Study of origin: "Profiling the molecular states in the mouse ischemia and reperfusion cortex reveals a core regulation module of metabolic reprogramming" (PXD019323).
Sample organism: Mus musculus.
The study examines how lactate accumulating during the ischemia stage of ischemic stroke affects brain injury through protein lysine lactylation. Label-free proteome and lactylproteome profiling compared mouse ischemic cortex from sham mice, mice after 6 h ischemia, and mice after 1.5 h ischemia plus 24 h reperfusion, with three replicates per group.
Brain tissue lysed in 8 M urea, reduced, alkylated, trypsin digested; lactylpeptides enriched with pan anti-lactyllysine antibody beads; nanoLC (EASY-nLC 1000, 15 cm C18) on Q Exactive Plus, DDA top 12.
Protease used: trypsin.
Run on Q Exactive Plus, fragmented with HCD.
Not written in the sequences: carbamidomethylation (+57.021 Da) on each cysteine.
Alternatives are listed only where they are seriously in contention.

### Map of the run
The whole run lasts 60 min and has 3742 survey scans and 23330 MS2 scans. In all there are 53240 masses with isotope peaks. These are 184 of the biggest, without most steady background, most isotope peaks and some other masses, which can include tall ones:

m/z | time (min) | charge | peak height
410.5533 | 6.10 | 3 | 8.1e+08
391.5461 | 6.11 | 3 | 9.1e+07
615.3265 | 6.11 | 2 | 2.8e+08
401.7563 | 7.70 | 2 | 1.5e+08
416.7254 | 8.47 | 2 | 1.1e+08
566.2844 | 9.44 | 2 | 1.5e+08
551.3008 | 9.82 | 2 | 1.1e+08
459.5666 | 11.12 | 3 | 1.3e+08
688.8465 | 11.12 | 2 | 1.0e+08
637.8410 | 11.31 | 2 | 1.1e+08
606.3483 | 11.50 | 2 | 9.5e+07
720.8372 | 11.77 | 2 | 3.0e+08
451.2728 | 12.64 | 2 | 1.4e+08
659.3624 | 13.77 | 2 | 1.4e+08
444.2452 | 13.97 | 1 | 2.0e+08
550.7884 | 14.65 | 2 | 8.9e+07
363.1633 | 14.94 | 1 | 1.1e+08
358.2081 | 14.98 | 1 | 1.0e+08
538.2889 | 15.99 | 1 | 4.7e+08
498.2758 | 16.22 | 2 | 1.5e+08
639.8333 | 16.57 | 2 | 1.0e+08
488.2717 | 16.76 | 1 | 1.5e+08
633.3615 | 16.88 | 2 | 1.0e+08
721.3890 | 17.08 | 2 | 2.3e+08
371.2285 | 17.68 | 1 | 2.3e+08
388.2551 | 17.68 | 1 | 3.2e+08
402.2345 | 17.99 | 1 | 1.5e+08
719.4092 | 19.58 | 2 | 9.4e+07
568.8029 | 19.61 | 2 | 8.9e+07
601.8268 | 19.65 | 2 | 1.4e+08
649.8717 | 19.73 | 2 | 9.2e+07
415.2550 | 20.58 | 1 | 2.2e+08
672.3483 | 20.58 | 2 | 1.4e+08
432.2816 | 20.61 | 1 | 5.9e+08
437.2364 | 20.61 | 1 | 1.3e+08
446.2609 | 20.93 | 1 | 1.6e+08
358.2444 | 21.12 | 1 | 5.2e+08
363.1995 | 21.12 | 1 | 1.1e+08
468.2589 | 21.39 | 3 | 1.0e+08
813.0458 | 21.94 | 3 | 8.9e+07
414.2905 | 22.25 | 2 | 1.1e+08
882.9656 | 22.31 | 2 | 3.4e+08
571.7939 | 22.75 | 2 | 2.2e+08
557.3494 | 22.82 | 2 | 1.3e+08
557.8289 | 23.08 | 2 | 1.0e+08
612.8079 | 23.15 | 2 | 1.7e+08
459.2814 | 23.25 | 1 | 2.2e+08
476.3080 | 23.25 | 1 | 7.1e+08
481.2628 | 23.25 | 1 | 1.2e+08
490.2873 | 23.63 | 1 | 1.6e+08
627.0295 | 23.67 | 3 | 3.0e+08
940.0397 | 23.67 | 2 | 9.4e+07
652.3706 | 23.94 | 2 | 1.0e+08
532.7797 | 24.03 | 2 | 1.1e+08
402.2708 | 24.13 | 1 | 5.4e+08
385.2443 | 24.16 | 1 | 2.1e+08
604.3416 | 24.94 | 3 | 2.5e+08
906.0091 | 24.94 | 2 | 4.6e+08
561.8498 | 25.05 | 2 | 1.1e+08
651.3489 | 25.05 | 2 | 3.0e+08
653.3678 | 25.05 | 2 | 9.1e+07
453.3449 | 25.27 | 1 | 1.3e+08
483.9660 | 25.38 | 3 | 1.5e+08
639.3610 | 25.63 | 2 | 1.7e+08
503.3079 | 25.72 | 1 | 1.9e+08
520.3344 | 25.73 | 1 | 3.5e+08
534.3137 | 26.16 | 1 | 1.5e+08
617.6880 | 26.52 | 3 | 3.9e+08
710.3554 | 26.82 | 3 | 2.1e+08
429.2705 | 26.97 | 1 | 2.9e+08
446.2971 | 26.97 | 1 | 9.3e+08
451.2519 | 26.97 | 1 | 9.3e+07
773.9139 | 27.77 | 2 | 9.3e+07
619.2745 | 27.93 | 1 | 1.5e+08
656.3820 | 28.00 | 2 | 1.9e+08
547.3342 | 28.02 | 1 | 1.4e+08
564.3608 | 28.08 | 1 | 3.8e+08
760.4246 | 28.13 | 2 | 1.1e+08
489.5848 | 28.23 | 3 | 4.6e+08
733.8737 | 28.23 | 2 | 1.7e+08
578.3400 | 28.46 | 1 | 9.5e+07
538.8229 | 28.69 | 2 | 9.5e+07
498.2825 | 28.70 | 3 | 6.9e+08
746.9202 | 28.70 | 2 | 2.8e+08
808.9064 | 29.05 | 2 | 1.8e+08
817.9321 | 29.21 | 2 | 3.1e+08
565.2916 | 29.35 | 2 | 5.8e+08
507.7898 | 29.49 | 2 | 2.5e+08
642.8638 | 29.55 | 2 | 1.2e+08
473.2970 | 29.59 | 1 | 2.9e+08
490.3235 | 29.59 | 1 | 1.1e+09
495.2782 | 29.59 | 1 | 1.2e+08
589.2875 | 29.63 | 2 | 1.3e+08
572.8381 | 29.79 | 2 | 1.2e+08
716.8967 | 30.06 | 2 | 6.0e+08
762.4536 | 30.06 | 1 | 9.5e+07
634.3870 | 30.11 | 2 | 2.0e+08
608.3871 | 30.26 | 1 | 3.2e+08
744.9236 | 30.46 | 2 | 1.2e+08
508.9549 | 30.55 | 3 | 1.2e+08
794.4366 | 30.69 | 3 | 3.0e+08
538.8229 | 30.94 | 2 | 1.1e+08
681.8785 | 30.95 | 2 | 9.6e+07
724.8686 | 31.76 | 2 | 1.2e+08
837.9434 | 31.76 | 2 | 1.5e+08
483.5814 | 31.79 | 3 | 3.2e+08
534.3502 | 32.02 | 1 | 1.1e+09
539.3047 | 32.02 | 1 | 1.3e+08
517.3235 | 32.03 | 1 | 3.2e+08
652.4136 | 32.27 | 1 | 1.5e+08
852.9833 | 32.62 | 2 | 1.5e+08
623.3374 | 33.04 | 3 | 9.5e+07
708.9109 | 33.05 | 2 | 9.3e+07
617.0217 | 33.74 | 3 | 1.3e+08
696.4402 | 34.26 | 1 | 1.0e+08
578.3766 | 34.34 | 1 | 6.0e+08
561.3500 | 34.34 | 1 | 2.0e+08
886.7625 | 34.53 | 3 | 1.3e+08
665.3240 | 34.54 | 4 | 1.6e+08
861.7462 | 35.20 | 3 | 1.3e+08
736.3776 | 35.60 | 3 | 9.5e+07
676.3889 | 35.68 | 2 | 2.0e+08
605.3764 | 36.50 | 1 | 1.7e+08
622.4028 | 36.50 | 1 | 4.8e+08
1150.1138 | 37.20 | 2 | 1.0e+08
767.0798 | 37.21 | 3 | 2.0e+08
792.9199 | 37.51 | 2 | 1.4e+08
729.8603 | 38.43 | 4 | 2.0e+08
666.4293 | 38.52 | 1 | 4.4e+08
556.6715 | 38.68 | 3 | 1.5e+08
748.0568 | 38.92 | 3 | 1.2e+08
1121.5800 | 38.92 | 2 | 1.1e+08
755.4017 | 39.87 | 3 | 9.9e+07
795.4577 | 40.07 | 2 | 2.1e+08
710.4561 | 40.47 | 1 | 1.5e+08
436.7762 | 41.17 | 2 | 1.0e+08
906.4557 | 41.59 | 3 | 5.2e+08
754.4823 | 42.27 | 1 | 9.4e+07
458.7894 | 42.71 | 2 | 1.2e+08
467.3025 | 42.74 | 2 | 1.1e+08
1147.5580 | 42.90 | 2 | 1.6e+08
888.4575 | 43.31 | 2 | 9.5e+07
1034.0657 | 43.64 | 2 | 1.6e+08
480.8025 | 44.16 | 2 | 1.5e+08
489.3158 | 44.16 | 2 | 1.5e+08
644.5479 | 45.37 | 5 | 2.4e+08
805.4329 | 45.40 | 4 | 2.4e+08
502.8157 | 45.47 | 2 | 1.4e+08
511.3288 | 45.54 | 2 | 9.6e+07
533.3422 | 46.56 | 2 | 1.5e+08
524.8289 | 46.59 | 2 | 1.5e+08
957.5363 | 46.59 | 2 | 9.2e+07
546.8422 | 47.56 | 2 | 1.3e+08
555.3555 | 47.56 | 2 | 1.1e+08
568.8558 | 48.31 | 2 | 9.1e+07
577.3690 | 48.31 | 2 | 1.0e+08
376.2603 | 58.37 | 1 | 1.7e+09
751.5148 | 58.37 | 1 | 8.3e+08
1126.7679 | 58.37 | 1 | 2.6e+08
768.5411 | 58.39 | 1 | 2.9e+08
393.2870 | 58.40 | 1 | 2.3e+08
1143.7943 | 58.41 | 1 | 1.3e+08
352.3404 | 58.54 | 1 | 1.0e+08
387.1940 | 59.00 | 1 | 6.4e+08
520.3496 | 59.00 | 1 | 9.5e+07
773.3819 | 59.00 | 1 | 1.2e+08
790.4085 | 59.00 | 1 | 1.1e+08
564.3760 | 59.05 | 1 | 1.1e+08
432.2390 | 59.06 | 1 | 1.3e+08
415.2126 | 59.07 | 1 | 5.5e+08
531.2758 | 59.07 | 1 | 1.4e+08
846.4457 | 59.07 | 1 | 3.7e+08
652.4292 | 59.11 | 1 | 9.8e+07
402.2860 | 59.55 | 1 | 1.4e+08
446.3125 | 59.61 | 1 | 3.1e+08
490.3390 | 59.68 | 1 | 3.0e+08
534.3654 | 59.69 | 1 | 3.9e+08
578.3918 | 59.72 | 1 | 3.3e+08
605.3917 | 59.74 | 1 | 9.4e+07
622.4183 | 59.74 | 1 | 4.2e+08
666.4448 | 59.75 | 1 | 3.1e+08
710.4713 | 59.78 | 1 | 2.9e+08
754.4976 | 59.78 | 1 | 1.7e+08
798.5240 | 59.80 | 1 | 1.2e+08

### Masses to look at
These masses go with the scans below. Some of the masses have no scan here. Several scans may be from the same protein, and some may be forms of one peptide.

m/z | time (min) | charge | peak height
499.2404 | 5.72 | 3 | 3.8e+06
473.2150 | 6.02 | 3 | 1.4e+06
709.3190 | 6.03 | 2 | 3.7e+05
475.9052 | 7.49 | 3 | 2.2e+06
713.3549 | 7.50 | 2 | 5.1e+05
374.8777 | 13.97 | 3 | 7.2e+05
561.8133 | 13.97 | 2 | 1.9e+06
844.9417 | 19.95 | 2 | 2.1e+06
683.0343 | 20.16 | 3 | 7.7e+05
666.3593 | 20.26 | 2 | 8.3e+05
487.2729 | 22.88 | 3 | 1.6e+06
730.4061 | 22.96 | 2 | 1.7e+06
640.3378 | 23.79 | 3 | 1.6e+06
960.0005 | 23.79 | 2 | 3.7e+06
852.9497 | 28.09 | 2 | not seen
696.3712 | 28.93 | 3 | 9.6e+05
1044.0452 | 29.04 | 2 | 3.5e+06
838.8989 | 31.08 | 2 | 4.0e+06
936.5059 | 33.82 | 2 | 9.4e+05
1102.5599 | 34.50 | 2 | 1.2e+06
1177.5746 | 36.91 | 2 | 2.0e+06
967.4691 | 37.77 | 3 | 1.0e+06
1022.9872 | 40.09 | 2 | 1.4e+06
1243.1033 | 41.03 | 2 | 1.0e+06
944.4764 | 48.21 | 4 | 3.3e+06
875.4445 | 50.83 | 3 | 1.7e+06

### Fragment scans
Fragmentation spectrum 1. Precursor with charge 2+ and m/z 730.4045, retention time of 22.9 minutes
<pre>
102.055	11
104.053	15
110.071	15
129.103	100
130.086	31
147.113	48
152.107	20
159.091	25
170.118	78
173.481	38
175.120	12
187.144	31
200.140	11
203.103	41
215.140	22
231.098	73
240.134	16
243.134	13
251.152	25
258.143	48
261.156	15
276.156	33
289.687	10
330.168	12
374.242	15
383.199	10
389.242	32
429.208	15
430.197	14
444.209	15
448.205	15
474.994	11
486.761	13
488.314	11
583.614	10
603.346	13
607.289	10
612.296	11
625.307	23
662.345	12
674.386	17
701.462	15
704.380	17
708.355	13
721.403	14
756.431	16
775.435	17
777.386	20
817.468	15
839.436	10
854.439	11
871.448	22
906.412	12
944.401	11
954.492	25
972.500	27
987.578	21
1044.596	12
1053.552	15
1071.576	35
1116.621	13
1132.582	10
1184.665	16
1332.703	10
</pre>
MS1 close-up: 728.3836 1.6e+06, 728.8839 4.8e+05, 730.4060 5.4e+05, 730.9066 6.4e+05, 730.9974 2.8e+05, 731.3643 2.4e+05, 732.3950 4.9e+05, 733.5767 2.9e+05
Peptide candidates:
1. KANDK(+86.04)LDTVLEK: 0.90
Source protein: Microtubule-associated protein 2 (Map2, P20357)
Fragment assignments:
147.11	y1 +K
276.16	y2 +E
389.24	y3 +L
488.31	y4 +V
704.38	y6 +DT
817.47	y7 +L
200.14	b2 +KA
429.21	b4 +ND
756.43	b6 +K(+86.04)L
871.45	b7 +D
972.50	b8 +T
486.76	b8++
1071.58	b9 +V
1184.67	b10 +L
129.10	y1-H2O
130.09	y1-NH3
258.14	y2-H2O
854.44	b7-NH3
954.49	b8-H2O
1053.55	b9-H2O
721.40	precursor-H2O++
330.17	internal LDT
444.21	internal NDK(+86.04)
102.06	immonium E

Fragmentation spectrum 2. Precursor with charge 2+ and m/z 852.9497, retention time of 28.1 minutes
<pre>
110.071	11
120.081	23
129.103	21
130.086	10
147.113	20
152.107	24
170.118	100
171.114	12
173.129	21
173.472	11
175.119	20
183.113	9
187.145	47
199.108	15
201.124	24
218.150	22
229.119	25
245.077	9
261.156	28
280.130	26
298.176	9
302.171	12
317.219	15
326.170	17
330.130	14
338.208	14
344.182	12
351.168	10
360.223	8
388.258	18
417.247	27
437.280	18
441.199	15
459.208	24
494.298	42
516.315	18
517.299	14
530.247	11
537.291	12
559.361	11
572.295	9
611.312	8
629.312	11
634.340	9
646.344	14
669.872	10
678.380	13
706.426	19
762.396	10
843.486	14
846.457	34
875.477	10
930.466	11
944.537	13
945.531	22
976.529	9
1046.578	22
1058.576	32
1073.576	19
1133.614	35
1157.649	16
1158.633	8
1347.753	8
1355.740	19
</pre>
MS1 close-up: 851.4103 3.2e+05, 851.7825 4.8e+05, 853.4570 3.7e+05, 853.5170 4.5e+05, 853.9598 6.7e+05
Peptide candidates:
1. LDEK(+86.04)STVSIEEAVAK: 0.90
Source protein: Microtubule-associated protein 2 (Map2, P20357)
Fragment assignments:
147.11	y1 +K
218.15	y2 +A
317.22	y3 +V
388.26	y4 +A
517.30	y5 +E
646.34	y6 +E
846.46	y8 +SI
945.53	y9 +V
1046.58	y10 +T
1133.61	y11 +S
1347.75	y12 +K(+86.04)
229.12	b2 +LD
572.30	b4 +EK(+86.04)
129.10	y1-H2O
130.09	y1-NH3
629.31	y6-NH3
201.12	a2
330.13	internal EEA
441.20	internal DEK(+86.04)-H2O
459.21	internal DEK(+86.04)

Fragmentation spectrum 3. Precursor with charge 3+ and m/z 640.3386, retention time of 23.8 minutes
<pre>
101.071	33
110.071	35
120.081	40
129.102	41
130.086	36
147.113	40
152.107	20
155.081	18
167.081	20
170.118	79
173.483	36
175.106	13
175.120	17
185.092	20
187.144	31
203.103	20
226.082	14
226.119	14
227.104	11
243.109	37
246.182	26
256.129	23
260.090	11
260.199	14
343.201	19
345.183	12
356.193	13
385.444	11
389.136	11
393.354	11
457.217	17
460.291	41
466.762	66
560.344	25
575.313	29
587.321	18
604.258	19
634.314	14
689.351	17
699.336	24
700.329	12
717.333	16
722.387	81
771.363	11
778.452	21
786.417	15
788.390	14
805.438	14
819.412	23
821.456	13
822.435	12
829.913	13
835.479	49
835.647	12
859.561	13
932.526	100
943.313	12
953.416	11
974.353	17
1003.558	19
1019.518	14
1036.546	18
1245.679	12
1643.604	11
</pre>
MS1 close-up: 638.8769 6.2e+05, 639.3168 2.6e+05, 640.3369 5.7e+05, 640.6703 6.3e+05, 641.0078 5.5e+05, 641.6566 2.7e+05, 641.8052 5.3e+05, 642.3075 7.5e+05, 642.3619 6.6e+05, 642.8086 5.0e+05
Peptide candidates:
1. TTAASGDLAQAPGAFK(+86.04)QAK: 0.90
Source protein: Microtubule-associated protein 2 (Map2, P20357)
Fragment assignments:
147.11	y1 +K
560.34	y4 +K(+86.04)QA
778.45	y6 +AF
835.48	y7 +G
932.53	y8 +P
466.76	y8++
1003.56	y9 +A
203.10	b2 +TT
345.18	b4 +AA
604.26	b7 +SGD
717.33	b8 +L
788.39	b9 +A
129.10	y1-H2O
130.09	y1-NH3
185.09	b2-H2O
256.13	b3-H2O
699.34	b8-H2O
175.11	a2
689.35	a8
226.12	internal APG
260.09	internal SGD
587.32	internal PGAFK(+86.04)
101.07	immonium Q
120.08	immonium F

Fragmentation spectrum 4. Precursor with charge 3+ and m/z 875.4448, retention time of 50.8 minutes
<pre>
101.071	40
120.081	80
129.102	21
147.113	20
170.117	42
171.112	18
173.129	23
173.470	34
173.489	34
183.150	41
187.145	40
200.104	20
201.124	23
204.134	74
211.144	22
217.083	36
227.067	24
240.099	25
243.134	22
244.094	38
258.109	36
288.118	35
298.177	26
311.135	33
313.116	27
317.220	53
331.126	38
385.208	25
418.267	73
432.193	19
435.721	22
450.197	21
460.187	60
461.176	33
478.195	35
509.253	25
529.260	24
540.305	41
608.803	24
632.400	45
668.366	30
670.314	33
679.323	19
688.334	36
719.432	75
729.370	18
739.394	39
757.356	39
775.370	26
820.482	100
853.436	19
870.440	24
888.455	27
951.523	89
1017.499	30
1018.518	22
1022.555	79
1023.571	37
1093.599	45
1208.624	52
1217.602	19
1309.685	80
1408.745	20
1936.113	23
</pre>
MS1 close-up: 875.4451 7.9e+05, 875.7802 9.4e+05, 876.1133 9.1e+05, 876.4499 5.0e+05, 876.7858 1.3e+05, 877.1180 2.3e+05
Peptide candidates:
1. QDSFPISLEQAVTDAAMTSK(+86.04)TLGK: 0.90
Source protein: Microtubule-associated protein 2 (Map2, P20357)
Fragment assignments:
147.11	y1 +K
204.13	y2 +G
317.22	y3 +L
418.27	y4 +T
632.40	y5 +K(+86.04)
719.43	y6 +S
820.48	y7 +T
951.52	y8 +M
1022.56	y9 +A
1093.60	y10 +A
1208.62	y11 +D
1309.69	y12 +T
1408.75	y13 +V
244.09	b2 +QD
331.13	b3 +S
478.20	b4 +F
688.33	b6 +PI
775.37	b7 +S
888.46	b8 +L
1017.50	b9 +E
129.10	y1-H2O
201.12	y4-NH3++
227.07	b2-NH3
313.12	b3-H2O
460.19	b4-H2O
757.36	b7-H2O
870.44	b8-H2O
101.07	a1
450.20	a4
171.11	internal AV
183.15	internal PI-CO
200.10	internal QA
211.14	internal PI
217.08	internal TD
240.10	internal EQ-H2O
243.13	internal LE
258.11	internal EQ
288.12	internal TDA
298.18	internal PIS
540.31	internal PISLE
668.37	internal PISLEQ
120.08	immonium F

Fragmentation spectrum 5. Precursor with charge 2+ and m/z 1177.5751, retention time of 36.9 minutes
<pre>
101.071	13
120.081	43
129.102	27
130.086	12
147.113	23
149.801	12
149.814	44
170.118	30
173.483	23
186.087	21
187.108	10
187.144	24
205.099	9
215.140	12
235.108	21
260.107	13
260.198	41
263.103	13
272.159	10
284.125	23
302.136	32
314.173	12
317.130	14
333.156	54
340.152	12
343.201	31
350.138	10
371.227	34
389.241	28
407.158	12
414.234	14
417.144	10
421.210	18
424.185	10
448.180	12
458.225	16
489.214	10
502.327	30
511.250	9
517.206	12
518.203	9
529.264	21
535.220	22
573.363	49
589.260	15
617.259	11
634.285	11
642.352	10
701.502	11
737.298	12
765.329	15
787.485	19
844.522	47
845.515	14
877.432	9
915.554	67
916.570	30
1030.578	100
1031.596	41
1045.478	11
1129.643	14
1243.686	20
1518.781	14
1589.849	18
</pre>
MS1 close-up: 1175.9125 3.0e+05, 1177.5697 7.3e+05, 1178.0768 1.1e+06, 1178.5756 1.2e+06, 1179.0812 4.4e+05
Peptide candidates:
1. VSDFGQMASGMNVDAGK(+86.04)AIELK: 0.90
Source protein: Microtubule-associated protein 2 (Map2, P20357)
Fragment assignments:
147.11	y1 +K
260.20	y2 +L
389.24	y3 +E
502.33	y4 +I
573.36	y5 +A
787.49	y6 +K(+86.04)
844.52	y7 +G
915.55	y8 +A
1030.58	y9 +D
1129.64	y10 +V
1243.69	y11 +N
1518.78	y14 +SGM
1589.85	y15 +A
187.11	b2 +VS
302.14	b3 +D
634.29	b6 +FGQ
765.33	b7 +M
129.10	y1-H2O
130.09	y1-NH3
371.23	y3-H2O
284.13	b3-H2O
617.26	b6-NH3
186.09	internal GQ
205.10	internal FG
235.11	internal DF-CO
260.11	internal QM
263.10	internal DF
272.16	internal GK(+86.04)
314.17	internal AIE
317.13	internal GQM
333.16	internal FGQ
343.20	internal AGK(+86.04)
350.14	internal SDF
407.16	internal SDFG
414.23	internal AGK(+86.04)A
458.23	internal DAGK(+86.04)
101.07	immonium Q
120.08	immonium F

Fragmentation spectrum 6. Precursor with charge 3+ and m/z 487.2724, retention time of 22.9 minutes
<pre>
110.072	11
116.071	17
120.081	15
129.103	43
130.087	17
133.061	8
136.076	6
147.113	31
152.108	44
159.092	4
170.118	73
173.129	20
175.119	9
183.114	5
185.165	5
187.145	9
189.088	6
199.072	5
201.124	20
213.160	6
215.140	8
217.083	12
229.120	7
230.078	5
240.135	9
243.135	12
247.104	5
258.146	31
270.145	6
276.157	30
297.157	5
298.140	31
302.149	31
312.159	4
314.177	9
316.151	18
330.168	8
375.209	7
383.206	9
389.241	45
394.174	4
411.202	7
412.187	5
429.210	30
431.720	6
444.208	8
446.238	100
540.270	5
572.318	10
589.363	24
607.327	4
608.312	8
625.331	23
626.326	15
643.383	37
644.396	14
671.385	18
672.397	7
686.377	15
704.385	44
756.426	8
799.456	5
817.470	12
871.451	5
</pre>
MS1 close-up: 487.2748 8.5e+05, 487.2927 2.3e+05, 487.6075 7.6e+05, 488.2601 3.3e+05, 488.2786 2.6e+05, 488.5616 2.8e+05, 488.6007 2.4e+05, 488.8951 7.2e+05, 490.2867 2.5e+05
The same neutral mass as scan 1, at another charge and at about the same time. The peaks in common include scan 1's b4, b6, b7, y1, y2, y3, y6 and y7.
Peptide candidates:
1. KANDK(+86.04)LDTVLEK: 0.90
Source protein: Microtubule-associated protein 2 (Map2, P20357)
Fragment assignments:
147.11	y1 +K
276.16	y2 +E
389.24	y3 +L
589.36	y5 +TV
704.39	y6 +D
817.47	y7 +L
429.21	b4
756.43	b6 +K(+86.04)L
871.45	b7 +D
129.10	y1-H2O
130.09	y1-NH3
258.15	y2-H2O
686.38	y6-H2O
799.46	y7-H2O
183.11	b2-NH3
297.16	b3-NH3
411.20	b4-H2O
412.19	b4-NH3
625.33	b5-H2O
298.14	internal DTV-H2O
312.16	internal LDT-H2O
316.15	internal DTV
330.17	internal LDT
444.21	internal NDK(+86.04)

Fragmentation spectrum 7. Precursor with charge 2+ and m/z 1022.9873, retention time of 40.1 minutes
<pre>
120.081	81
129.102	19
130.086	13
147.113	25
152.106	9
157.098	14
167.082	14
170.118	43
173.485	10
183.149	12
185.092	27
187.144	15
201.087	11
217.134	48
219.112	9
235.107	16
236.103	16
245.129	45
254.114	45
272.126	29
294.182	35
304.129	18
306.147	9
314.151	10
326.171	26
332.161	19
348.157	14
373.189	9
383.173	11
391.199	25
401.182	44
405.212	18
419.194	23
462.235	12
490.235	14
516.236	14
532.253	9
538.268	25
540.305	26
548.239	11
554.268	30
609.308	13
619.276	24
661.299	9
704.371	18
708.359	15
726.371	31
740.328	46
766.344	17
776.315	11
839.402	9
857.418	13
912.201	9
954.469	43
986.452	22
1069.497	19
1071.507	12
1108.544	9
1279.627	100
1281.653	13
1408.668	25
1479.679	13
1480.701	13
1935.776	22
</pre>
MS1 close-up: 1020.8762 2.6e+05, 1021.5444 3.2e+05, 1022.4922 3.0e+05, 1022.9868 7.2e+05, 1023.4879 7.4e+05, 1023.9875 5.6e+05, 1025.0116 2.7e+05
Peptide candidates:
1. FPSSFAEPLDK(+86.04)GEMEFK: 0.90
Source protein: Microtubule-associated protein 2 (Map2, P20357)
Fragment assignments:
147.11	y1 +K
294.18	y2 +F
554.27	y4 +ME
740.33	y6 +GE
954.47	y7 +K(+86.04)
1069.50	y8 +D
1279.63	y10 +PL
1408.67	y11 +E
857.42	y14++ +SFA
245.13	b2 +FP
332.16	b3 +S
419.19	b4 +S
766.34	b7 +FAE
129.10	y1-H2O
130.09	y1-NH3
405.21	y3-H2O
314.15	b3-H2O
401.18	b4-H2O
217.13	a2
391.20	a4
157.10	internal PS-CO
167.08	internal PS-H2O
185.09	internal PS
201.09	internal AE
219.11	internal FA
235.11	internal SF
254.11	internal PSS-H2O
272.13	internal PSS
306.15	internal SFA
326.17	internal PLD
348.16	internal FAE
490.24	internal PSSFA
516.24	internal DK(+86.04)GE
540.31	internal PLDK(+86.04)
619.28	internal PSSFAE
726.37	internal PLDK(+86.04)GE
120.08	immonium F

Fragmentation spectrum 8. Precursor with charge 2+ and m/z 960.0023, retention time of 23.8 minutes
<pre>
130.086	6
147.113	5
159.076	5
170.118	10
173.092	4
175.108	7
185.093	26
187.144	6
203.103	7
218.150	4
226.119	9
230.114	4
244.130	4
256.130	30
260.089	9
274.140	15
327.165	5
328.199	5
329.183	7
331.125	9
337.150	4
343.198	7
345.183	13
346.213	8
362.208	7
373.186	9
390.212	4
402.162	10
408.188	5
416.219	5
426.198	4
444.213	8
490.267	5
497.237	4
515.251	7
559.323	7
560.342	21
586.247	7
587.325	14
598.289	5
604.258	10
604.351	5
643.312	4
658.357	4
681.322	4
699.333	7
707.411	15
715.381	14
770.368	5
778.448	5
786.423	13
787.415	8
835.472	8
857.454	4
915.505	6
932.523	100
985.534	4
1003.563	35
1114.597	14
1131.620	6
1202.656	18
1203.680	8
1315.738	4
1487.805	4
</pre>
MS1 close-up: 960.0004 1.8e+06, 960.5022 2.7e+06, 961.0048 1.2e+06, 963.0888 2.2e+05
The same neutral mass as scan 3, at another charge and at about the same time. Shared peaks include that scan's b4, b7, y1, y4, y6, y7, y8 and y9.
Peptide candidates:
1. TTAASGDLAQAPGAFK(+86.04)QAK: 0.90
Source protein: Microtubule-associated protein 2 (Map2, P20357)
Fragment assignments:
147.11	y1 +K
218.15	y2 +A
346.21	y3 +Q
560.34	y4 +K(+86.04)
707.41	y5 +F
778.45	y6 +A
835.47	y7 +G
932.52	y8 +P
1003.56	y9 +A
1131.62	y10 +Q
1202.66	y11 +A
1315.74	y12 +L
1487.81	y14 +GD
203.10	b2 +TT
274.14	b3 +A
345.18	b4 +A
604.26	b7 +SGD
130.09	y1-NH3
328.20	y3-H2O
329.18	y3-NH3
915.51	y8-NH3
1114.60	y10-NH3
185.09	b2-H2O
256.13	b3-H2O
327.17	b4-H2O
586.25	b7-H2O
699.33	b8-H2O
770.37	b9-H2O
175.11	a2
159.08	internal AS
173.09	internal TA
226.12	internal APG
230.11	internal AAS
244.13	internal TAA
260.09	internal SGD
331.13	internal ASGD
343.20	internal K(+86.04)Q
362.21	internal FK(+86.04)
373.19	internal PGAF
490.27	internal FK(+86.04)Q
587.33	internal PGAFK(+86.04)
715.38	internal PGAFK(+86.04)Q

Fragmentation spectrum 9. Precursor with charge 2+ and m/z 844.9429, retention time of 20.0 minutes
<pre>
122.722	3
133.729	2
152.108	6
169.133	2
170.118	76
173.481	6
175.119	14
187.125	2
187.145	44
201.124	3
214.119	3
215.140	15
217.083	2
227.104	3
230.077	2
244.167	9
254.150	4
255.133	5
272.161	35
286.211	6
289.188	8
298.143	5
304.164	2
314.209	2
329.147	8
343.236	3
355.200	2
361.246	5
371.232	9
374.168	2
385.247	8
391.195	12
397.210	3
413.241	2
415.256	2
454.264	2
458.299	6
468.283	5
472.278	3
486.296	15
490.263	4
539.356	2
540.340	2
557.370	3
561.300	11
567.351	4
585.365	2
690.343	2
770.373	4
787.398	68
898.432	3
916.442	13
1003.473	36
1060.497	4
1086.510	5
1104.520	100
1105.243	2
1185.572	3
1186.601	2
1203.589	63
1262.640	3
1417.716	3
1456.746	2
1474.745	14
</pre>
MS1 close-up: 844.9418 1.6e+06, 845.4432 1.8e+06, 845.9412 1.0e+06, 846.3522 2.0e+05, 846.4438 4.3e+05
Peptide candidates:
1. TLGK(+86.04)VTSEPEAVSER: 0.90
Source protein: Microtubule-associated protein 2 (Map2, P20357)
Fragment assignments:
175.12	y1 +R
304.16	y2 +E
391.20	y3 +S
490.26	y4 +V
561.30	y5 +A
690.34	y6 +E
787.40	y7 +P
916.44	y8 +E
1003.47	y9 +S
1104.52	y10 +T
1203.59	y11 +V
1417.72	y12 +K(+86.04)
1474.75	y13 +G
215.14	b2 +TL
272.16	b3 +G
486.30	b4 +K(+86.04)
585.37	b5 +V
374.17	y3-NH3
770.37	y7-NH3
898.43	y8-H2O
1086.51	y10-H2O
1185.57	y11-H2O
1456.75	y13-H2O
254.15	b3-H2O
468.28	b4-H2O
567.35	b5-H2O
187.15	a2
244.17	a3
458.30	a4
557.37	a5
201.12	internal VT
217.08	internal SE
227.10	internal EP
286.21	internal K(+86.04)V-CO
298.14	internal PEA
314.21	internal K(+86.04)V
371.23	internal GK(+86.04)V
385.25	internal LGK(+86.04)
397.21	internal PEAV
415.26	internal K(+86.04)VT
472.28	internal GK(+86.04)VT

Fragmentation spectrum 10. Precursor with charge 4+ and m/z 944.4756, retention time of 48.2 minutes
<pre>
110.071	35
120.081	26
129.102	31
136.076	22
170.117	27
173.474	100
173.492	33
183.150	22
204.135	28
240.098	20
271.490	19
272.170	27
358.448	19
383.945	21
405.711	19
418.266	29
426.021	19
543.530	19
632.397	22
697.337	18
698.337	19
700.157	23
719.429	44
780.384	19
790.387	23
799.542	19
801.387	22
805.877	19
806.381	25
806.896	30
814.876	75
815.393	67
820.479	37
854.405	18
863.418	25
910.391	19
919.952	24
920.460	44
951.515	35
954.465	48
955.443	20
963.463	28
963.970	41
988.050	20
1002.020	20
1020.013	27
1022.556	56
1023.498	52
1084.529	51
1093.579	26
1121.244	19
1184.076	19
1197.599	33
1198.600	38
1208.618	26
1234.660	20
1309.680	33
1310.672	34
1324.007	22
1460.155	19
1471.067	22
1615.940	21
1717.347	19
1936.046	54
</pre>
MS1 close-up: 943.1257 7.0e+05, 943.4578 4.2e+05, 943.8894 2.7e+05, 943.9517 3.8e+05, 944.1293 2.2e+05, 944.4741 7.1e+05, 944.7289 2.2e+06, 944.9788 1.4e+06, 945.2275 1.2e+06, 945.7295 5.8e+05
Against scan 4, the neutral mass is about 1150.56 Da heavier. Recurring here: scan 4's y5, y6, y7, y8, y9, y10, y11 and y12.
Peptide candidates:
1. GQEHTIDELKQDSFPISLEQAVTDAAMTSK(+86.04)TLGK: 0.90
Source protein: Microtubule-associated protein 2 (Map2, P20357)
Fragment assignments:
204.14	y2 +GK
418.27	y4 +TL
632.40	y5 +K(+86.04)
719.43	y6 +S
820.48	y7 +T
951.52	y8 +M
1022.56	y9 +A
1093.58	y10 +A
1208.62	y11 +D
1309.68	y12 +T
910.39	b8
814.88	b14++
863.42	b15++ +P
919.95	b16++ +I
963.46	b17++ +S
1020.01	b18++ +L
1084.53	b19++ +E
1184.08	b21++ +QA
129.10	y1-H2O
805.88	b14-H2O++
854.41	b15-H2O++
954.47	b17-H2O++
110.07	immonium H
120.08	immonium F
806.38	b14-H2O++ isotope
920.46	b16++ isotope
963.97	b17++ isotope
1310.67	y12 isotope

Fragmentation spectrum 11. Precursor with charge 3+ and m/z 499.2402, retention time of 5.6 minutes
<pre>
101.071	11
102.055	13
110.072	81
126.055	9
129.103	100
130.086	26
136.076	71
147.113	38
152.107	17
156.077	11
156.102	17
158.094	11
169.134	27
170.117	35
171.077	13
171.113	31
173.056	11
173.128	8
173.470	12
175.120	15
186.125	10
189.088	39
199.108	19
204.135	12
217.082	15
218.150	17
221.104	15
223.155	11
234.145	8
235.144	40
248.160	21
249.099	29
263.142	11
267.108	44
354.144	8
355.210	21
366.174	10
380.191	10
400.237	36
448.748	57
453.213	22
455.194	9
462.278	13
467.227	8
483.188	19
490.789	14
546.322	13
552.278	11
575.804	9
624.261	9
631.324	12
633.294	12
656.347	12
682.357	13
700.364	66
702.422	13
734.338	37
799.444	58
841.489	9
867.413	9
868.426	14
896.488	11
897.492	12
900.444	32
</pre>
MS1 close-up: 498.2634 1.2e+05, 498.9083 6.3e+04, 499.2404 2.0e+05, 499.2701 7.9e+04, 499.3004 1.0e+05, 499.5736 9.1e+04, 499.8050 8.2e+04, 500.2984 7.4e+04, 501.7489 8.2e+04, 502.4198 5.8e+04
Peptide candidates:
1. SEEHIDSK(+86.04)EHAK: 0.80
Source protein: Microtubule-associated protein 2 (Map2, P20357), if the peptide is right
Fragment assignments:
147.11	y1 +K
218.15	y2 +A
355.21	y3 +H
900.44	y7
575.80	y9++ +HI
217.08	b2 +SE
483.19	b4 +EH
129.10	y1-H2O
130.09	y1-NH3
467.23	y4-NH3
189.09	a2
380.19	internal EHI
453.21	internal HIDS
552.28	internal K(+86.04)EHA
102.06	immonium E
110.07	immonium H

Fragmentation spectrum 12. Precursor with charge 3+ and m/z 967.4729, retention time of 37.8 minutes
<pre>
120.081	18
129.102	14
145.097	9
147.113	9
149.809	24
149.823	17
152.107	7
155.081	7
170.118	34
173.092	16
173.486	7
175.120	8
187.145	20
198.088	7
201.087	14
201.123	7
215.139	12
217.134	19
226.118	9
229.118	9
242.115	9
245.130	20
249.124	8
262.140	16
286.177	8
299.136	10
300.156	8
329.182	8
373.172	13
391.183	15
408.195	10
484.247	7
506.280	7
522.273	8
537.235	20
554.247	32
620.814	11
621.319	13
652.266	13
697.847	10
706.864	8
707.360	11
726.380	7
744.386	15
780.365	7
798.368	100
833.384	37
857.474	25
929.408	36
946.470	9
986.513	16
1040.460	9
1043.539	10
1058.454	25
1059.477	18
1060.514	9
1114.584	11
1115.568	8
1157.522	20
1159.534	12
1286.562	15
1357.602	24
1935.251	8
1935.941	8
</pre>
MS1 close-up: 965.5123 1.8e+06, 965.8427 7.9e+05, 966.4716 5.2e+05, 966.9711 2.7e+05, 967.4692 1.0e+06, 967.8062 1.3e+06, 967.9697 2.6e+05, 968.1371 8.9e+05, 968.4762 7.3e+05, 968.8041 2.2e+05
Peptide candidates:
1. TADKNK(+86.04)LEGAGSATIAEVEMPFYEDK: 0.55
2. TADK(+86.04)NKLEGAGSATIAEVEMPFYEDK: 0.30
Too few site-determining ions to place the modification firmly.
Source protein: Microtubule-associated protein 2 (Map2, P20357)
Fragment assignments for the first candidate:
147.11	y1 +K
262.14	y2 +D
391.18	y3 +E
554.25	y4 +Y
798.37	y6 +PF
929.41	y7 +M
1058.45	y8 +E
1157.52	y9 +V
1286.56	y10 +E
1357.60	y11 +A
173.09	b2 +TA
744.39	b6
857.47	b7 +L
986.51	b8 +E
1043.54	b9 +G
522.27	b9++
1114.58	b10 +A
129.10	y1-H2O
373.17	y3-H2O
780.37	y6-H2O
155.08	b2-H2O
726.38	b6-H2O
620.81	b12-H2O++
145.10	a2
187.15	internal TI-CO
201.09	internal AE
201.12	internal EV-CO
215.14	internal TI
217.13	internal PF-CO
229.12	internal EV
245.13	internal PF
286.18	internal ATI
300.16	internal LEG
329.18	internal NK(+86.04)
408.20	internal PFY
537.24	internal PFYE
652.27	internal PFYED
120.08	immonium F
621.32	b12-H2O++ isotope

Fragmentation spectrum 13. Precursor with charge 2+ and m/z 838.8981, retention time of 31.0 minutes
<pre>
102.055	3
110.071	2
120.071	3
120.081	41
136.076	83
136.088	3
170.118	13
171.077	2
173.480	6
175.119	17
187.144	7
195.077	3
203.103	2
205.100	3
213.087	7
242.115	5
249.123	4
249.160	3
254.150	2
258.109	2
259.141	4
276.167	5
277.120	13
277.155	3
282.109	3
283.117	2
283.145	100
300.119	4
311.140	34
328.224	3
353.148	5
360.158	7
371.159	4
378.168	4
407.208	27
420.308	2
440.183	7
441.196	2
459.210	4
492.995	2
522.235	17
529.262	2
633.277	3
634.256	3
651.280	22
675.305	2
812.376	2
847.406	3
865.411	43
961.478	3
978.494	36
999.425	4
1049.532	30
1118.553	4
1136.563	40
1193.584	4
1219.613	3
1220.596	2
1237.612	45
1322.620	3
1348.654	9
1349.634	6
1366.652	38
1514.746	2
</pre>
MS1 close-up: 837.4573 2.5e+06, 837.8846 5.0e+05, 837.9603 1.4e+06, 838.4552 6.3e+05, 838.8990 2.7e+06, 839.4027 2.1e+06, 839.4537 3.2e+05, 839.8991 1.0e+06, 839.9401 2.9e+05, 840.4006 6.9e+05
Peptide candidates:
1. YFETSALK(+86.04)EDMTR: 0.90
Source protein: Microtubule-associated protein 2 (Map2, P20357)
Fragment assignments:
175.12	y1 +R
276.17	y2 +T
407.21	y3 +M
522.24	y4 +D
651.28	y5 +E
865.41	y6 +K(+86.04)
978.49	y7 +L
1049.53	y8 +A
1136.56	y9 +S
1237.61	y10 +T
1366.65	y11 +E
311.14	b2 +YF
440.18	b3 +E
812.38	b7
259.14	y2-NH3
634.26	y5-NH3
847.41	y6-H2O
1118.55	y9-H2O
1220.60	y10-NH3
1348.65	y11-H2O
1349.63	y11-NH3
283.15	a2
249.12	internal FE-CO
277.12	internal FE
328.22	internal LK(+86.04)
360.16	internal FET-H2O
378.17	internal FET
441.20	internal K(+86.04)ED-H2O
459.21	internal K(+86.04)ED
102.06	immonium E
120.08	immonium F
136.08	immonium Y

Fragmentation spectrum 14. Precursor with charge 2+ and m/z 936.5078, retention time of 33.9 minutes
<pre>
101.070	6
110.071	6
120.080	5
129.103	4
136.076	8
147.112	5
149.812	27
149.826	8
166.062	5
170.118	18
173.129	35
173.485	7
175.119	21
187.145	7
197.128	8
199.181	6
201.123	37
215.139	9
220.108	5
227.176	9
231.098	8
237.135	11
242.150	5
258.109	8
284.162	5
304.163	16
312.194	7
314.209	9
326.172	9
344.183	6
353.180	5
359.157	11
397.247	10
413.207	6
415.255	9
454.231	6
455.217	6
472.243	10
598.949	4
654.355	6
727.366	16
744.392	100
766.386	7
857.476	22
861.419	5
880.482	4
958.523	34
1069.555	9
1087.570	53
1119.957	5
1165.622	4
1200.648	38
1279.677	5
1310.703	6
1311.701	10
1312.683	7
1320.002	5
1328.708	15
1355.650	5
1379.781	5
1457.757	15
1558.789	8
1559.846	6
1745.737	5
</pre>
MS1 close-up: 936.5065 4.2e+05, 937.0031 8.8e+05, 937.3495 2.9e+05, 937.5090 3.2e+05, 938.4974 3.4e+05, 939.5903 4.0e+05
Peptide candidates:
1. SILTEQLETIPK(+86.04)EER: 0.90
Source protein: Microtubule-associated protein 2 (Map2, P20357)
Fragment assignments:
175.12	y1 +R
304.16	y2 +E
744.39	y5 +PK(+86.04)E
857.48	y6 +I
958.52	y7 +T
1087.57	y8 +E
1200.65	y9 +L
1328.71	y10 +Q
1457.76	y11 +E
1558.79	y12 +T
201.12	b2 +SI
314.21	b3 +L
415.26	b4 +T
727.37	y5-NH3
1069.56	y8-H2O
1310.70	y10-H2O
397.25	b4-H2O
654.36	b6-H2O
173.13	a2
187.15	internal LT-CO
197.13	internal LT-H2O
199.18	internal IL-CO
215.14	internal LT
227.18	internal IL
231.10	internal TE
242.15	internal QL
258.11	internal EQ
312.19	internal PK(+86.04)
326.17	internal K(+86.04)E-H2O
344.18	internal K(+86.04)E
359.16	internal TEQ
472.24	internal LTEQ
101.07	immonium Q

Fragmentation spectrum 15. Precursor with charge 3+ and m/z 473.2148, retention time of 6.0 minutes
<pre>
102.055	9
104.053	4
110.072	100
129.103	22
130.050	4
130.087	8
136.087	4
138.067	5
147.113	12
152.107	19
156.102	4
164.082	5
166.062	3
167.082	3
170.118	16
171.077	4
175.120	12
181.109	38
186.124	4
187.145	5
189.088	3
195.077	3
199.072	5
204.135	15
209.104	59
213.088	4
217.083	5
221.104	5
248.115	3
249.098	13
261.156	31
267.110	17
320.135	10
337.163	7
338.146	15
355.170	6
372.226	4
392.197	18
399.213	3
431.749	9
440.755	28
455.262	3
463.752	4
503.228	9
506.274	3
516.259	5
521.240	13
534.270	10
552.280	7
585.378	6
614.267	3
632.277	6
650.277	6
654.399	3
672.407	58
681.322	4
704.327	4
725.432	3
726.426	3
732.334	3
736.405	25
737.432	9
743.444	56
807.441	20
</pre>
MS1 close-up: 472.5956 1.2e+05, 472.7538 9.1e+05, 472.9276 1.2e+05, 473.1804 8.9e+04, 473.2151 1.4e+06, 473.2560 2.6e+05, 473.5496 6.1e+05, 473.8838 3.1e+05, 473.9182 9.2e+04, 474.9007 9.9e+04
Peptide candidates:
1. EHAK(+86.04)ESEEMGGK: 0.90
Source protein: Microtubule-associated protein 2 (Map2, P20357)
Fragment assignments:
147.11	y1 +K
204.14	y2 +G
261.16	y3 +G
392.20	y4 +M
521.24	y5 +E
650.28	y6 +E
267.11	b2 +EH
338.15	b3 +A
552.28	b4 +K(+86.04)
681.32	b5 +E
129.10	y1-H2O
130.09	y1-NH3
186.12	y2-H2O
503.23	y5-H2O
632.28	y6-H2O
249.10	b2-H2O
320.14	b3-H2O
534.27	b4-H2O
102.06	a1
104.05	immonium M
110.07	immonium H

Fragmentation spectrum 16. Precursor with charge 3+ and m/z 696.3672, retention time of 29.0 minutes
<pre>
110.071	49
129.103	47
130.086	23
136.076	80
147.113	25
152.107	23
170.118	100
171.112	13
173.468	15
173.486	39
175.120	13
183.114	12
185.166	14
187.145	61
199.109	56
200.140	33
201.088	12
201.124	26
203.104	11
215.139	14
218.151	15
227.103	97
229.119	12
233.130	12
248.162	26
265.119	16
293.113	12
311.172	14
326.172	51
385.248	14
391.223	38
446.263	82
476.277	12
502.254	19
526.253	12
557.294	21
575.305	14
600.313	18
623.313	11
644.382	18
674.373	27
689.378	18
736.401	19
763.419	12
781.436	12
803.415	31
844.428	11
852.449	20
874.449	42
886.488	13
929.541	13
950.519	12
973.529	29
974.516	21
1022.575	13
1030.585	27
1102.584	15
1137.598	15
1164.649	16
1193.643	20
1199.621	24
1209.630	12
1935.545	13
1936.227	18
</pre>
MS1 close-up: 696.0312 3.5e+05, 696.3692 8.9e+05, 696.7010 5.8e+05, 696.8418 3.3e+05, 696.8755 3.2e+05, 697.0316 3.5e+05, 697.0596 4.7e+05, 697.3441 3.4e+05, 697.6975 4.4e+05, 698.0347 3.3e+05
Peptide candidates:
1. TEK(+86.04)GLSSVPEVAEVEPTTK: 0.90
Source protein: Microtubule-associated protein 2 (Map2, P20357)
Fragment assignments:
147.11	y1 +K
248.16	y2 +T
446.26	y4 +PT
575.31	y5 +E
674.37	y6 +V
803.42	y7 +E
874.45	y8 +A
973.53	y9 +V
1199.62	y11 +PE
600.31	y11++
502.25	b4
129.10	y1-H2O
130.09	y1-NH3
557.29	y5-H2O
203.10	a2
326.17	internal VPE
385.25	internal K(+86.04)GL
526.25	internal PEVAE

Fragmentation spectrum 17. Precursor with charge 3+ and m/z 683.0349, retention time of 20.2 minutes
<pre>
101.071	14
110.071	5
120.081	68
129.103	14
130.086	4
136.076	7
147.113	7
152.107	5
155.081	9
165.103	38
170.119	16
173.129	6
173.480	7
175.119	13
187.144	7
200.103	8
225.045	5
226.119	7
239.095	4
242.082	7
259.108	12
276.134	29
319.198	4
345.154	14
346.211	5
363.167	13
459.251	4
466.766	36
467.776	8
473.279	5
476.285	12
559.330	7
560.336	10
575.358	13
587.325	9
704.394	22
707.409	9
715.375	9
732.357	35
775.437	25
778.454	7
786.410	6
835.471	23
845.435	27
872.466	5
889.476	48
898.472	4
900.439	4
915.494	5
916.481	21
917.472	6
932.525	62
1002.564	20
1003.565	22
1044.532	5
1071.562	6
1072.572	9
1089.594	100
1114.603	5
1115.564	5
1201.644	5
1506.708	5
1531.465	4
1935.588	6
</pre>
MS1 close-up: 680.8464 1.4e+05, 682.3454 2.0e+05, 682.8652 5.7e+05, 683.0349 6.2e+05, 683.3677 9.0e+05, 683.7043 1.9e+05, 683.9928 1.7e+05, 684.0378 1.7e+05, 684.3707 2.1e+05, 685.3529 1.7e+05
Compared with scan 3, this peptide measures about 128.09 Da heavier. Recurring here: that scan's y1, y4, y6, y7, y8, y8++ and y9. Shifted by that mass: that scan's b4 to 473.28 (b5 here), b7 to 732.36 (b8 here), b8 to 845.44 (b9 here), b9 to 916.48 (b10 here).
Peptide candidates:
1. KTTAASGDLAQAPGAFK(+86.04)QAK: 0.90
Source protein: Microtubule-associated protein 2 (Map2, P20357)
Fragment assignments:
147.11	y1 +K
346.21	y3 +QA
560.34	y4 +K(+86.04)
707.41	y5 +F
778.45	y6 +A
835.47	y7 +G
932.53	y8 +P
466.77	y8++
1003.57	y9 +A
473.28	b5
732.36	b8 +SGD
845.44	b9 +L
916.48	b10 +A
1044.53	b11 +Q
1115.56	b12 +A
129.10	y1-H2O
130.09	y1-NH3
915.49	y8-NH3
1114.60	y10-NH3
898.47	b10-H2O
226.12	internal APG
276.13	internal GAF
587.33	internal PGAFK(+86.04)
101.07	immonium Q
120.08	immonium F

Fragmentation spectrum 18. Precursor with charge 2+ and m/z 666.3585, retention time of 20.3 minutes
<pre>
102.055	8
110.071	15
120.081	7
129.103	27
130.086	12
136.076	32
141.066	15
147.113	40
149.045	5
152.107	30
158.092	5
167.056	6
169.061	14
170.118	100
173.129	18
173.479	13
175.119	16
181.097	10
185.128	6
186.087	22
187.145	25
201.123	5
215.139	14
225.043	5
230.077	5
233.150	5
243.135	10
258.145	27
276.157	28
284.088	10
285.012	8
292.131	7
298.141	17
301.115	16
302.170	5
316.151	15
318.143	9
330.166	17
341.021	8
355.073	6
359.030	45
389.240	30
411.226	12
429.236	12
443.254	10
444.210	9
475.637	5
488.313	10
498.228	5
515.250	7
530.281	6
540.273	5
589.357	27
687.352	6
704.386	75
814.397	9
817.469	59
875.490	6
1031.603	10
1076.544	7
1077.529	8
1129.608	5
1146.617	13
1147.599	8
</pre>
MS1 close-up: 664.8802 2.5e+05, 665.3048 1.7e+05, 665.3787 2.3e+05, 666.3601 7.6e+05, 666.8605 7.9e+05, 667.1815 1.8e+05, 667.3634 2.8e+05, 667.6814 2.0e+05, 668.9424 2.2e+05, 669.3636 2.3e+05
Against scan 1, the neutral mass is about 128.09 Da lighter. The peaks in common include scan 1's y1, y2, y3, y4, y6 and y7. Moved by the same mass: scan 1's b4 to 301.12 (b3 here).
Peptide candidates:
1. ANDK(+86.04)LDTVLEK: 0.90
Source protein: Microtubule-associated protein 2 (Map2, P20357)
Fragment assignments:
147.11	y1 +K
276.16	y2 +E
389.24	y3 +L
488.31	y4 +V
589.36	y5 +T
704.39	y6 +D
817.47	y7 +L
1031.60	y8 +K(+86.04)
186.09	b2 +AN
301.12	b3 +D
515.25	b4 +K(+86.04)
129.10	y1-H2O
130.09	y1-NH3
258.15	y2-H2O
687.35	y6-NH3
1129.61	y9-NH3
169.06	b2-NH3
284.09	b3-NH3
158.09	a2
173.13	internal TV-CO
201.12	internal TV
215.14	internal LE-CO
230.08	internal ND
243.14	internal LE
298.14	internal DTV-H2O
302.17	internal DK(+86.04)-CO
316.15	internal DTV
330.17	internal DK(+86.04)
429.24	internal LDTV
443.25	internal DK(+86.04)L
444.21	internal NDK(+86.04)
102.06	immonium E

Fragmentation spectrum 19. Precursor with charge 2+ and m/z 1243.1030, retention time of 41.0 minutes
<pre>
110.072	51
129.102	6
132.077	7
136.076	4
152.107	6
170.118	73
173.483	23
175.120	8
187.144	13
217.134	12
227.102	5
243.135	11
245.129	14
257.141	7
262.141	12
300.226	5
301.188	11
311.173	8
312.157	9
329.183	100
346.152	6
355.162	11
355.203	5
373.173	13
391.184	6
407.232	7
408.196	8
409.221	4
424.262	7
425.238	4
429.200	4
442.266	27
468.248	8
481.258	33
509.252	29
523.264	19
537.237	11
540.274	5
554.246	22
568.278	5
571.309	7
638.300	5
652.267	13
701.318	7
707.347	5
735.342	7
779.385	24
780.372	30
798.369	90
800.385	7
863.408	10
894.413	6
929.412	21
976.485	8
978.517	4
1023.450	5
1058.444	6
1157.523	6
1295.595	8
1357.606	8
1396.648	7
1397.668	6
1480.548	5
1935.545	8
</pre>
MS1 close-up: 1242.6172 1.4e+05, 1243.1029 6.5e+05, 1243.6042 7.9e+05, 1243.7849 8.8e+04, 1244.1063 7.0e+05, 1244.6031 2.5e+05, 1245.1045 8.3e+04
Peptide candidates:
1. NK(+86.04)LEGAGSATIAEVEMPFYEDK: 0.90
Source protein: Microtubule-associated protein 2 (Map2, P20357)
Fragment assignments:
262.14	y2 +DK
391.18	y3 +E
554.25	y4 +Y
701.32	y5 +F
798.37	y6 +P
929.41	y7 +M
1058.44	y8 +E
1157.52	y9 +V
1357.61	y11 +AE
329.18	b2 +NK(+86.04)
442.27	b3 +L
571.31	b4 +E
129.10	y1-H2O
373.17	y3-H2O
311.17	b2-H2O
312.16	b2-NH3
424.26	b3-H2O
425.24	b3-NH3
301.19	a2
408.20	internal PFY
429.20	internal AEVE
537.24	internal PFYE
652.27	internal PFYED
136.08	immonium Y

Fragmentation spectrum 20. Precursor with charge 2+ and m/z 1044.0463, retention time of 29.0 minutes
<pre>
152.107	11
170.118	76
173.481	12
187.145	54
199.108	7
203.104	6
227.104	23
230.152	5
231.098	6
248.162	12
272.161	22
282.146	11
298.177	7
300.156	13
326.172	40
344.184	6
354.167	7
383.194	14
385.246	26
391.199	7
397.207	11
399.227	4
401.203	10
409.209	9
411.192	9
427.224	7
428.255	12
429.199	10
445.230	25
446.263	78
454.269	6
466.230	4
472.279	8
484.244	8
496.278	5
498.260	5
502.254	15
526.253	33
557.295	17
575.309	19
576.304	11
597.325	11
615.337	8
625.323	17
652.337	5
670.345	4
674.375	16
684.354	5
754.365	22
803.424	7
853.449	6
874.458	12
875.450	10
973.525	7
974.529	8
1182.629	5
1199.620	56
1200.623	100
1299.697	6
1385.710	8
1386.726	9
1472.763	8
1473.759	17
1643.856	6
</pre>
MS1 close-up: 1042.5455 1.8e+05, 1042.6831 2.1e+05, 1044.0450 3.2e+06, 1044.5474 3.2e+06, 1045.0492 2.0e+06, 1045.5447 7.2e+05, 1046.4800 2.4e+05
The same neutral mass as scan 16, in a different charge state and at about the same time. Shared peaks include that scan's y2, y4, y5, y6, y7, y8, y9 and y11.
Peptide candidates:
1. TEK(+86.04)GLSSVPEVAEVEPTTK: 0.90
Source protein: Microtubule-associated protein 2 (Map2, P20357)
Fragment assignments:
248.16	y2 +TK
446.26	y4 +PT
575.31	y5 +E
674.38	y6 +V
803.42	y7 +E
874.46	y8 +A
973.53	y9 +V
1199.62	y11 +PE
1385.71	y13 +SV
1472.76	y14 +S
231.10	b2 +TE
445.23	b3 +K(+86.04)
502.25	b4 +G
615.34	b5 +L
230.15	y2-H2O
428.26	y4-H2O
557.30	y5-H2O
427.22	b3-H2O
484.24	b4-H2O
597.33	b5-H2O
684.35	b6-H2O
203.10	a2
282.15	internal EVA-H2O
300.16	internal EVA
326.17	internal VPE
383.19	internal EK(+86.04)G-H2O
385.25	internal K(+86.04)GL
397.21	internal PEVA
399.23	internal VAEV
401.20	internal EK(+86.04)G
429.20	internal EVAE
472.28	internal K(+86.04)GLS
526.25	internal PEVAE
625.32	internal PEVAEV
974.53	y9 isotope
1386.73	y13 isotope

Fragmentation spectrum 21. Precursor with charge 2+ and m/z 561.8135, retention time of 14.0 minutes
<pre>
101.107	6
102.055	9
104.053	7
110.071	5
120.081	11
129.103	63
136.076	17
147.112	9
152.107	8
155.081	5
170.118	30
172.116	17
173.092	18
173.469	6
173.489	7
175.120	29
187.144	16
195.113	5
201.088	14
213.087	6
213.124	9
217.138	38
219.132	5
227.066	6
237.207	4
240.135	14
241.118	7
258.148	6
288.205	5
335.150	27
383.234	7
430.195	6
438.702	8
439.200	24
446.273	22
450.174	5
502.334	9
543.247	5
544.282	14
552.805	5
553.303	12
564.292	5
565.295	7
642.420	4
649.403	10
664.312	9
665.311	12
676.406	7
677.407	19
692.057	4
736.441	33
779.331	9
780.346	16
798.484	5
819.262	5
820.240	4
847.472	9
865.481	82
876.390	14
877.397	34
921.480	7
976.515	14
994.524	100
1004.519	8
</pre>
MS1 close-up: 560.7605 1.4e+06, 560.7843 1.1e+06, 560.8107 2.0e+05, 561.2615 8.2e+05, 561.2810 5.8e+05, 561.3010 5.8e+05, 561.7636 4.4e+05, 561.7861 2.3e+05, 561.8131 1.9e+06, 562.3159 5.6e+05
Peptide candidates:
1. KEESFK(+86.04)LR: 0.90
Source protein: Microtubule-associated protein 2 (Map2, P20357)
Fragment assignments:
175.12	y1 +R
288.21	y2 +L
502.33	y3 +K(+86.04)
649.40	y4 +F
736.44	y5 +S
865.48	y6 +E
994.52	y7 +E
258.15	b2 +KE
847.47	y6-H2O
976.52	y7-H2O
240.14	b2-H2O
241.12	b2-NH3
101.11	a1
552.81	precursor-H2O++
553.30	precursor-NH3++
102.06	immonium E
120.08	immonium F

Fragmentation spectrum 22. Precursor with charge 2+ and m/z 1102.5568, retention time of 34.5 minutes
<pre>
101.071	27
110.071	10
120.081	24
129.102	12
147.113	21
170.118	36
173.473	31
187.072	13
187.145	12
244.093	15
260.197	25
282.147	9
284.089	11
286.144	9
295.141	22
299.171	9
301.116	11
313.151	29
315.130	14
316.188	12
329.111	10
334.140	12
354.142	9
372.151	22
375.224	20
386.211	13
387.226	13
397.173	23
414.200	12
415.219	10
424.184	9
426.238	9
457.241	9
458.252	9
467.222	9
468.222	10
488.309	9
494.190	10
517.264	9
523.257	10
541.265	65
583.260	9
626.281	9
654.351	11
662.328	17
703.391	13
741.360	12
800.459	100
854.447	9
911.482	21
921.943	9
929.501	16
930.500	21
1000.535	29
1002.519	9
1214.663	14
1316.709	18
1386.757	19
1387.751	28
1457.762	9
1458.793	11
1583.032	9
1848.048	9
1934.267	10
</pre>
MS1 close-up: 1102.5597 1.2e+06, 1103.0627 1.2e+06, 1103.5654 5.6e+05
Peptide candidates:
1. ADQGLDFAATK(+86.04)AEPSQLDIK: 0.90
Source protein: Microtubule-associated protein 2 (Map2, P20357)
Fragment assignments:
147.11	y1 +K
260.20	y2 +I
375.22	y3 +D
488.31	y4 +L
703.39	y6 +SQ
800.46	y7 +P
929.50	y8 +E
1000.54	y9 +A
1214.66	y10 +K(+86.04)
1386.76	y12 +AT
187.07	b2 +AD
315.13	b3 +Q
372.15	b4 +G
129.10	y1-H2O
911.48	y8-H2O
354.14	b4-H2O
467.22	b5-H2O
295.14	internal PSQ-H2O
299.17	internal QGL
301.12	internal DQG
313.15	internal PSQ
334.14	internal DFA
387.23	internal ATK(+86.04)
414.20	internal DQGL
415.22	internal K(+86.04)AE
426.24	internal PSQL
541.27	internal PSQLD
654.35	internal PSQLDI
101.07	immonium Q
120.08	immonium F
1387.75	y12 isotope

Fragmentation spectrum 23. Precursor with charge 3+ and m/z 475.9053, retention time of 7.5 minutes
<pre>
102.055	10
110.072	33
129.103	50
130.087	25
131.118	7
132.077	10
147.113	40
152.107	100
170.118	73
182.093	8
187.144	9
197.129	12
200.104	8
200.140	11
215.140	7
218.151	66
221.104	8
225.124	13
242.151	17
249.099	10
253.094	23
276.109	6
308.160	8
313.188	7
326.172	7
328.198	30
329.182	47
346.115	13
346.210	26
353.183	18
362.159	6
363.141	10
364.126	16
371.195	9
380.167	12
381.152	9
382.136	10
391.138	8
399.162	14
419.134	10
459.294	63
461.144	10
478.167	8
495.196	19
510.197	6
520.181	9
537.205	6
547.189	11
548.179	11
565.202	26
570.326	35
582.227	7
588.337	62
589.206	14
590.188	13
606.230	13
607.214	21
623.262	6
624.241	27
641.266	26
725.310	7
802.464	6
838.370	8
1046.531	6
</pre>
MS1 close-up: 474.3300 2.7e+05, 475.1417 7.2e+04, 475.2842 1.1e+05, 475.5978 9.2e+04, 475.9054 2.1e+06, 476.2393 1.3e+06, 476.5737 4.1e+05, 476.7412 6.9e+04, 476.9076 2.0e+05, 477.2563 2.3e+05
Peptide candidates:
1. NQHDEK(+86.04)ELQAK: 0.85
Source protein: Microtubule-associated protein 2 (Map2, P20357)
Fragment assignments:
147.11	y1 +K
218.15	y2 +A
346.21	y3 +Q
459.29	y4 +L
588.34	y5 +E
802.46	y6 +K(+86.04)
1046.53	y8 +DE
380.17	b3 +NQH
495.20	b4 +D
624.24	b5 +E
838.37	b6 +K(+86.04)
129.10	y1-H2O
130.09	y1-NH3
200.14	y2-H2O
328.20	y3-H2O
329.18	y3-NH3
570.33	y5-H2O
362.16	b3-H2O
363.14	b3-NH3
478.17	b4-NH3
606.23	b5-H2O
607.21	b5-NH3
200.10	internal QA
242.15	internal LQ
253.09	internal HD
313.19	internal LQA
353.18	internal ELQ-H2O
364.13	internal HDE-H2O
371.20	internal ELQ
381.15	internal QHD
382.14	internal HDE
510.20	internal QHDE
102.06	immonium E
110.07	immonium H

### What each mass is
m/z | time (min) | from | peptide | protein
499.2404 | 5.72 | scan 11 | SEEHIDSK(+86.04)EHAK (uncertain) | Map2, if the peptide is right
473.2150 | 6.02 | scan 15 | EHAK(+86.04)ESEEMGGK | Map2
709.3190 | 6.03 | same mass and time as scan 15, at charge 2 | EHAK(+86.04)ESEEMGGK | Map2
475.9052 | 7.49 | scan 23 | NQHDEK(+86.04)ELQAK | Map2
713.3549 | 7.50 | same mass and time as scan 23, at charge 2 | NQHDEK(+86.04)ELQAK | Map2
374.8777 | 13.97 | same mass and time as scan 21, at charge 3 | KEESFK(+86.04)LR | Map2
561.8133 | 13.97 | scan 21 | KEESFK(+86.04)LR | Map2
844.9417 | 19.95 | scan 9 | TLGK(+86.04)VTSEPEAVSER | Map2
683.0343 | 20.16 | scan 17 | KTTAASGDLAQAPGAFK(+86.04)QAK | Map2
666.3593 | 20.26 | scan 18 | ANDK(+86.04)LDTVLEK | Map2
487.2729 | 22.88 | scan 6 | KANDK(+86.04)LDTVLEK | Map2
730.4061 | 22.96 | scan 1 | KANDK(+86.04)LDTVLEK | Map2
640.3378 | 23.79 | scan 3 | TTAASGDLAQAPGAFK(+86.04)QAK | Map2
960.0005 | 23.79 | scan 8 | TTAASGDLAQAPGAFK(+86.04)QAK | Map2
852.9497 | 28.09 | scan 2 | LDEK(+86.04)STVSIEEAVAK | Map2
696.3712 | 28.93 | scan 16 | TEK(+86.04)GLSSVPEVAEVEPTTK | Map2
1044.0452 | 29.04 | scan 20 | TEK(+86.04)GLSSVPEVAEVEPTTK | Map2
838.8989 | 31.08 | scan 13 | YFETSALK(+86.04)EDMTR | Map2
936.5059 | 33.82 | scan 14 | SILTEQLETIPK(+86.04)EER | Map2
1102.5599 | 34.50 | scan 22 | ADQGLDFAATK(+86.04)AEPSQLDIK | Map2
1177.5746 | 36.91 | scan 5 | VSDFGQMASGMNVDAGK(+86.04)AIELK | Map2
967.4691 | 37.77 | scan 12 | TADKNK(+86.04)LEGAGSATIAEVEMPFYEDK (site uncertain) | Map2
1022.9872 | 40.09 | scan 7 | FPSSFAEPLDK(+86.04)GEMEFK | Map2
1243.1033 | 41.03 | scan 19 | NK(+86.04)LEGAGSATIAEVEMPFYEDK | Map2
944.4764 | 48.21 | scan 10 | GQEHTIDELKQDSFPISLEQAVTDAAMTSK(+86.04)TLGK | Map2
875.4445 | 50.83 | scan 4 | QDSFPISLEQAVTDAAMTSK(+86.04)TLGK | Map2

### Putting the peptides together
- Scans 1, 2, 3, 4, 5, 6, 7, 8, 9, 10, 12, 13, 14, 15, 16, 17, 18, 19, 20, 21, 22 and 23: 19 peptides of Microtubule-associated protein 2 (Map2, P20357). These scans cover residues 167-183, 440-462, 484-528, 539-564, 570-582, 611-621, 957-968, 977-988, 1017-1077, 1403-1417 and 1510-1529 of its 1828 residues. Scan 11 may belong here too.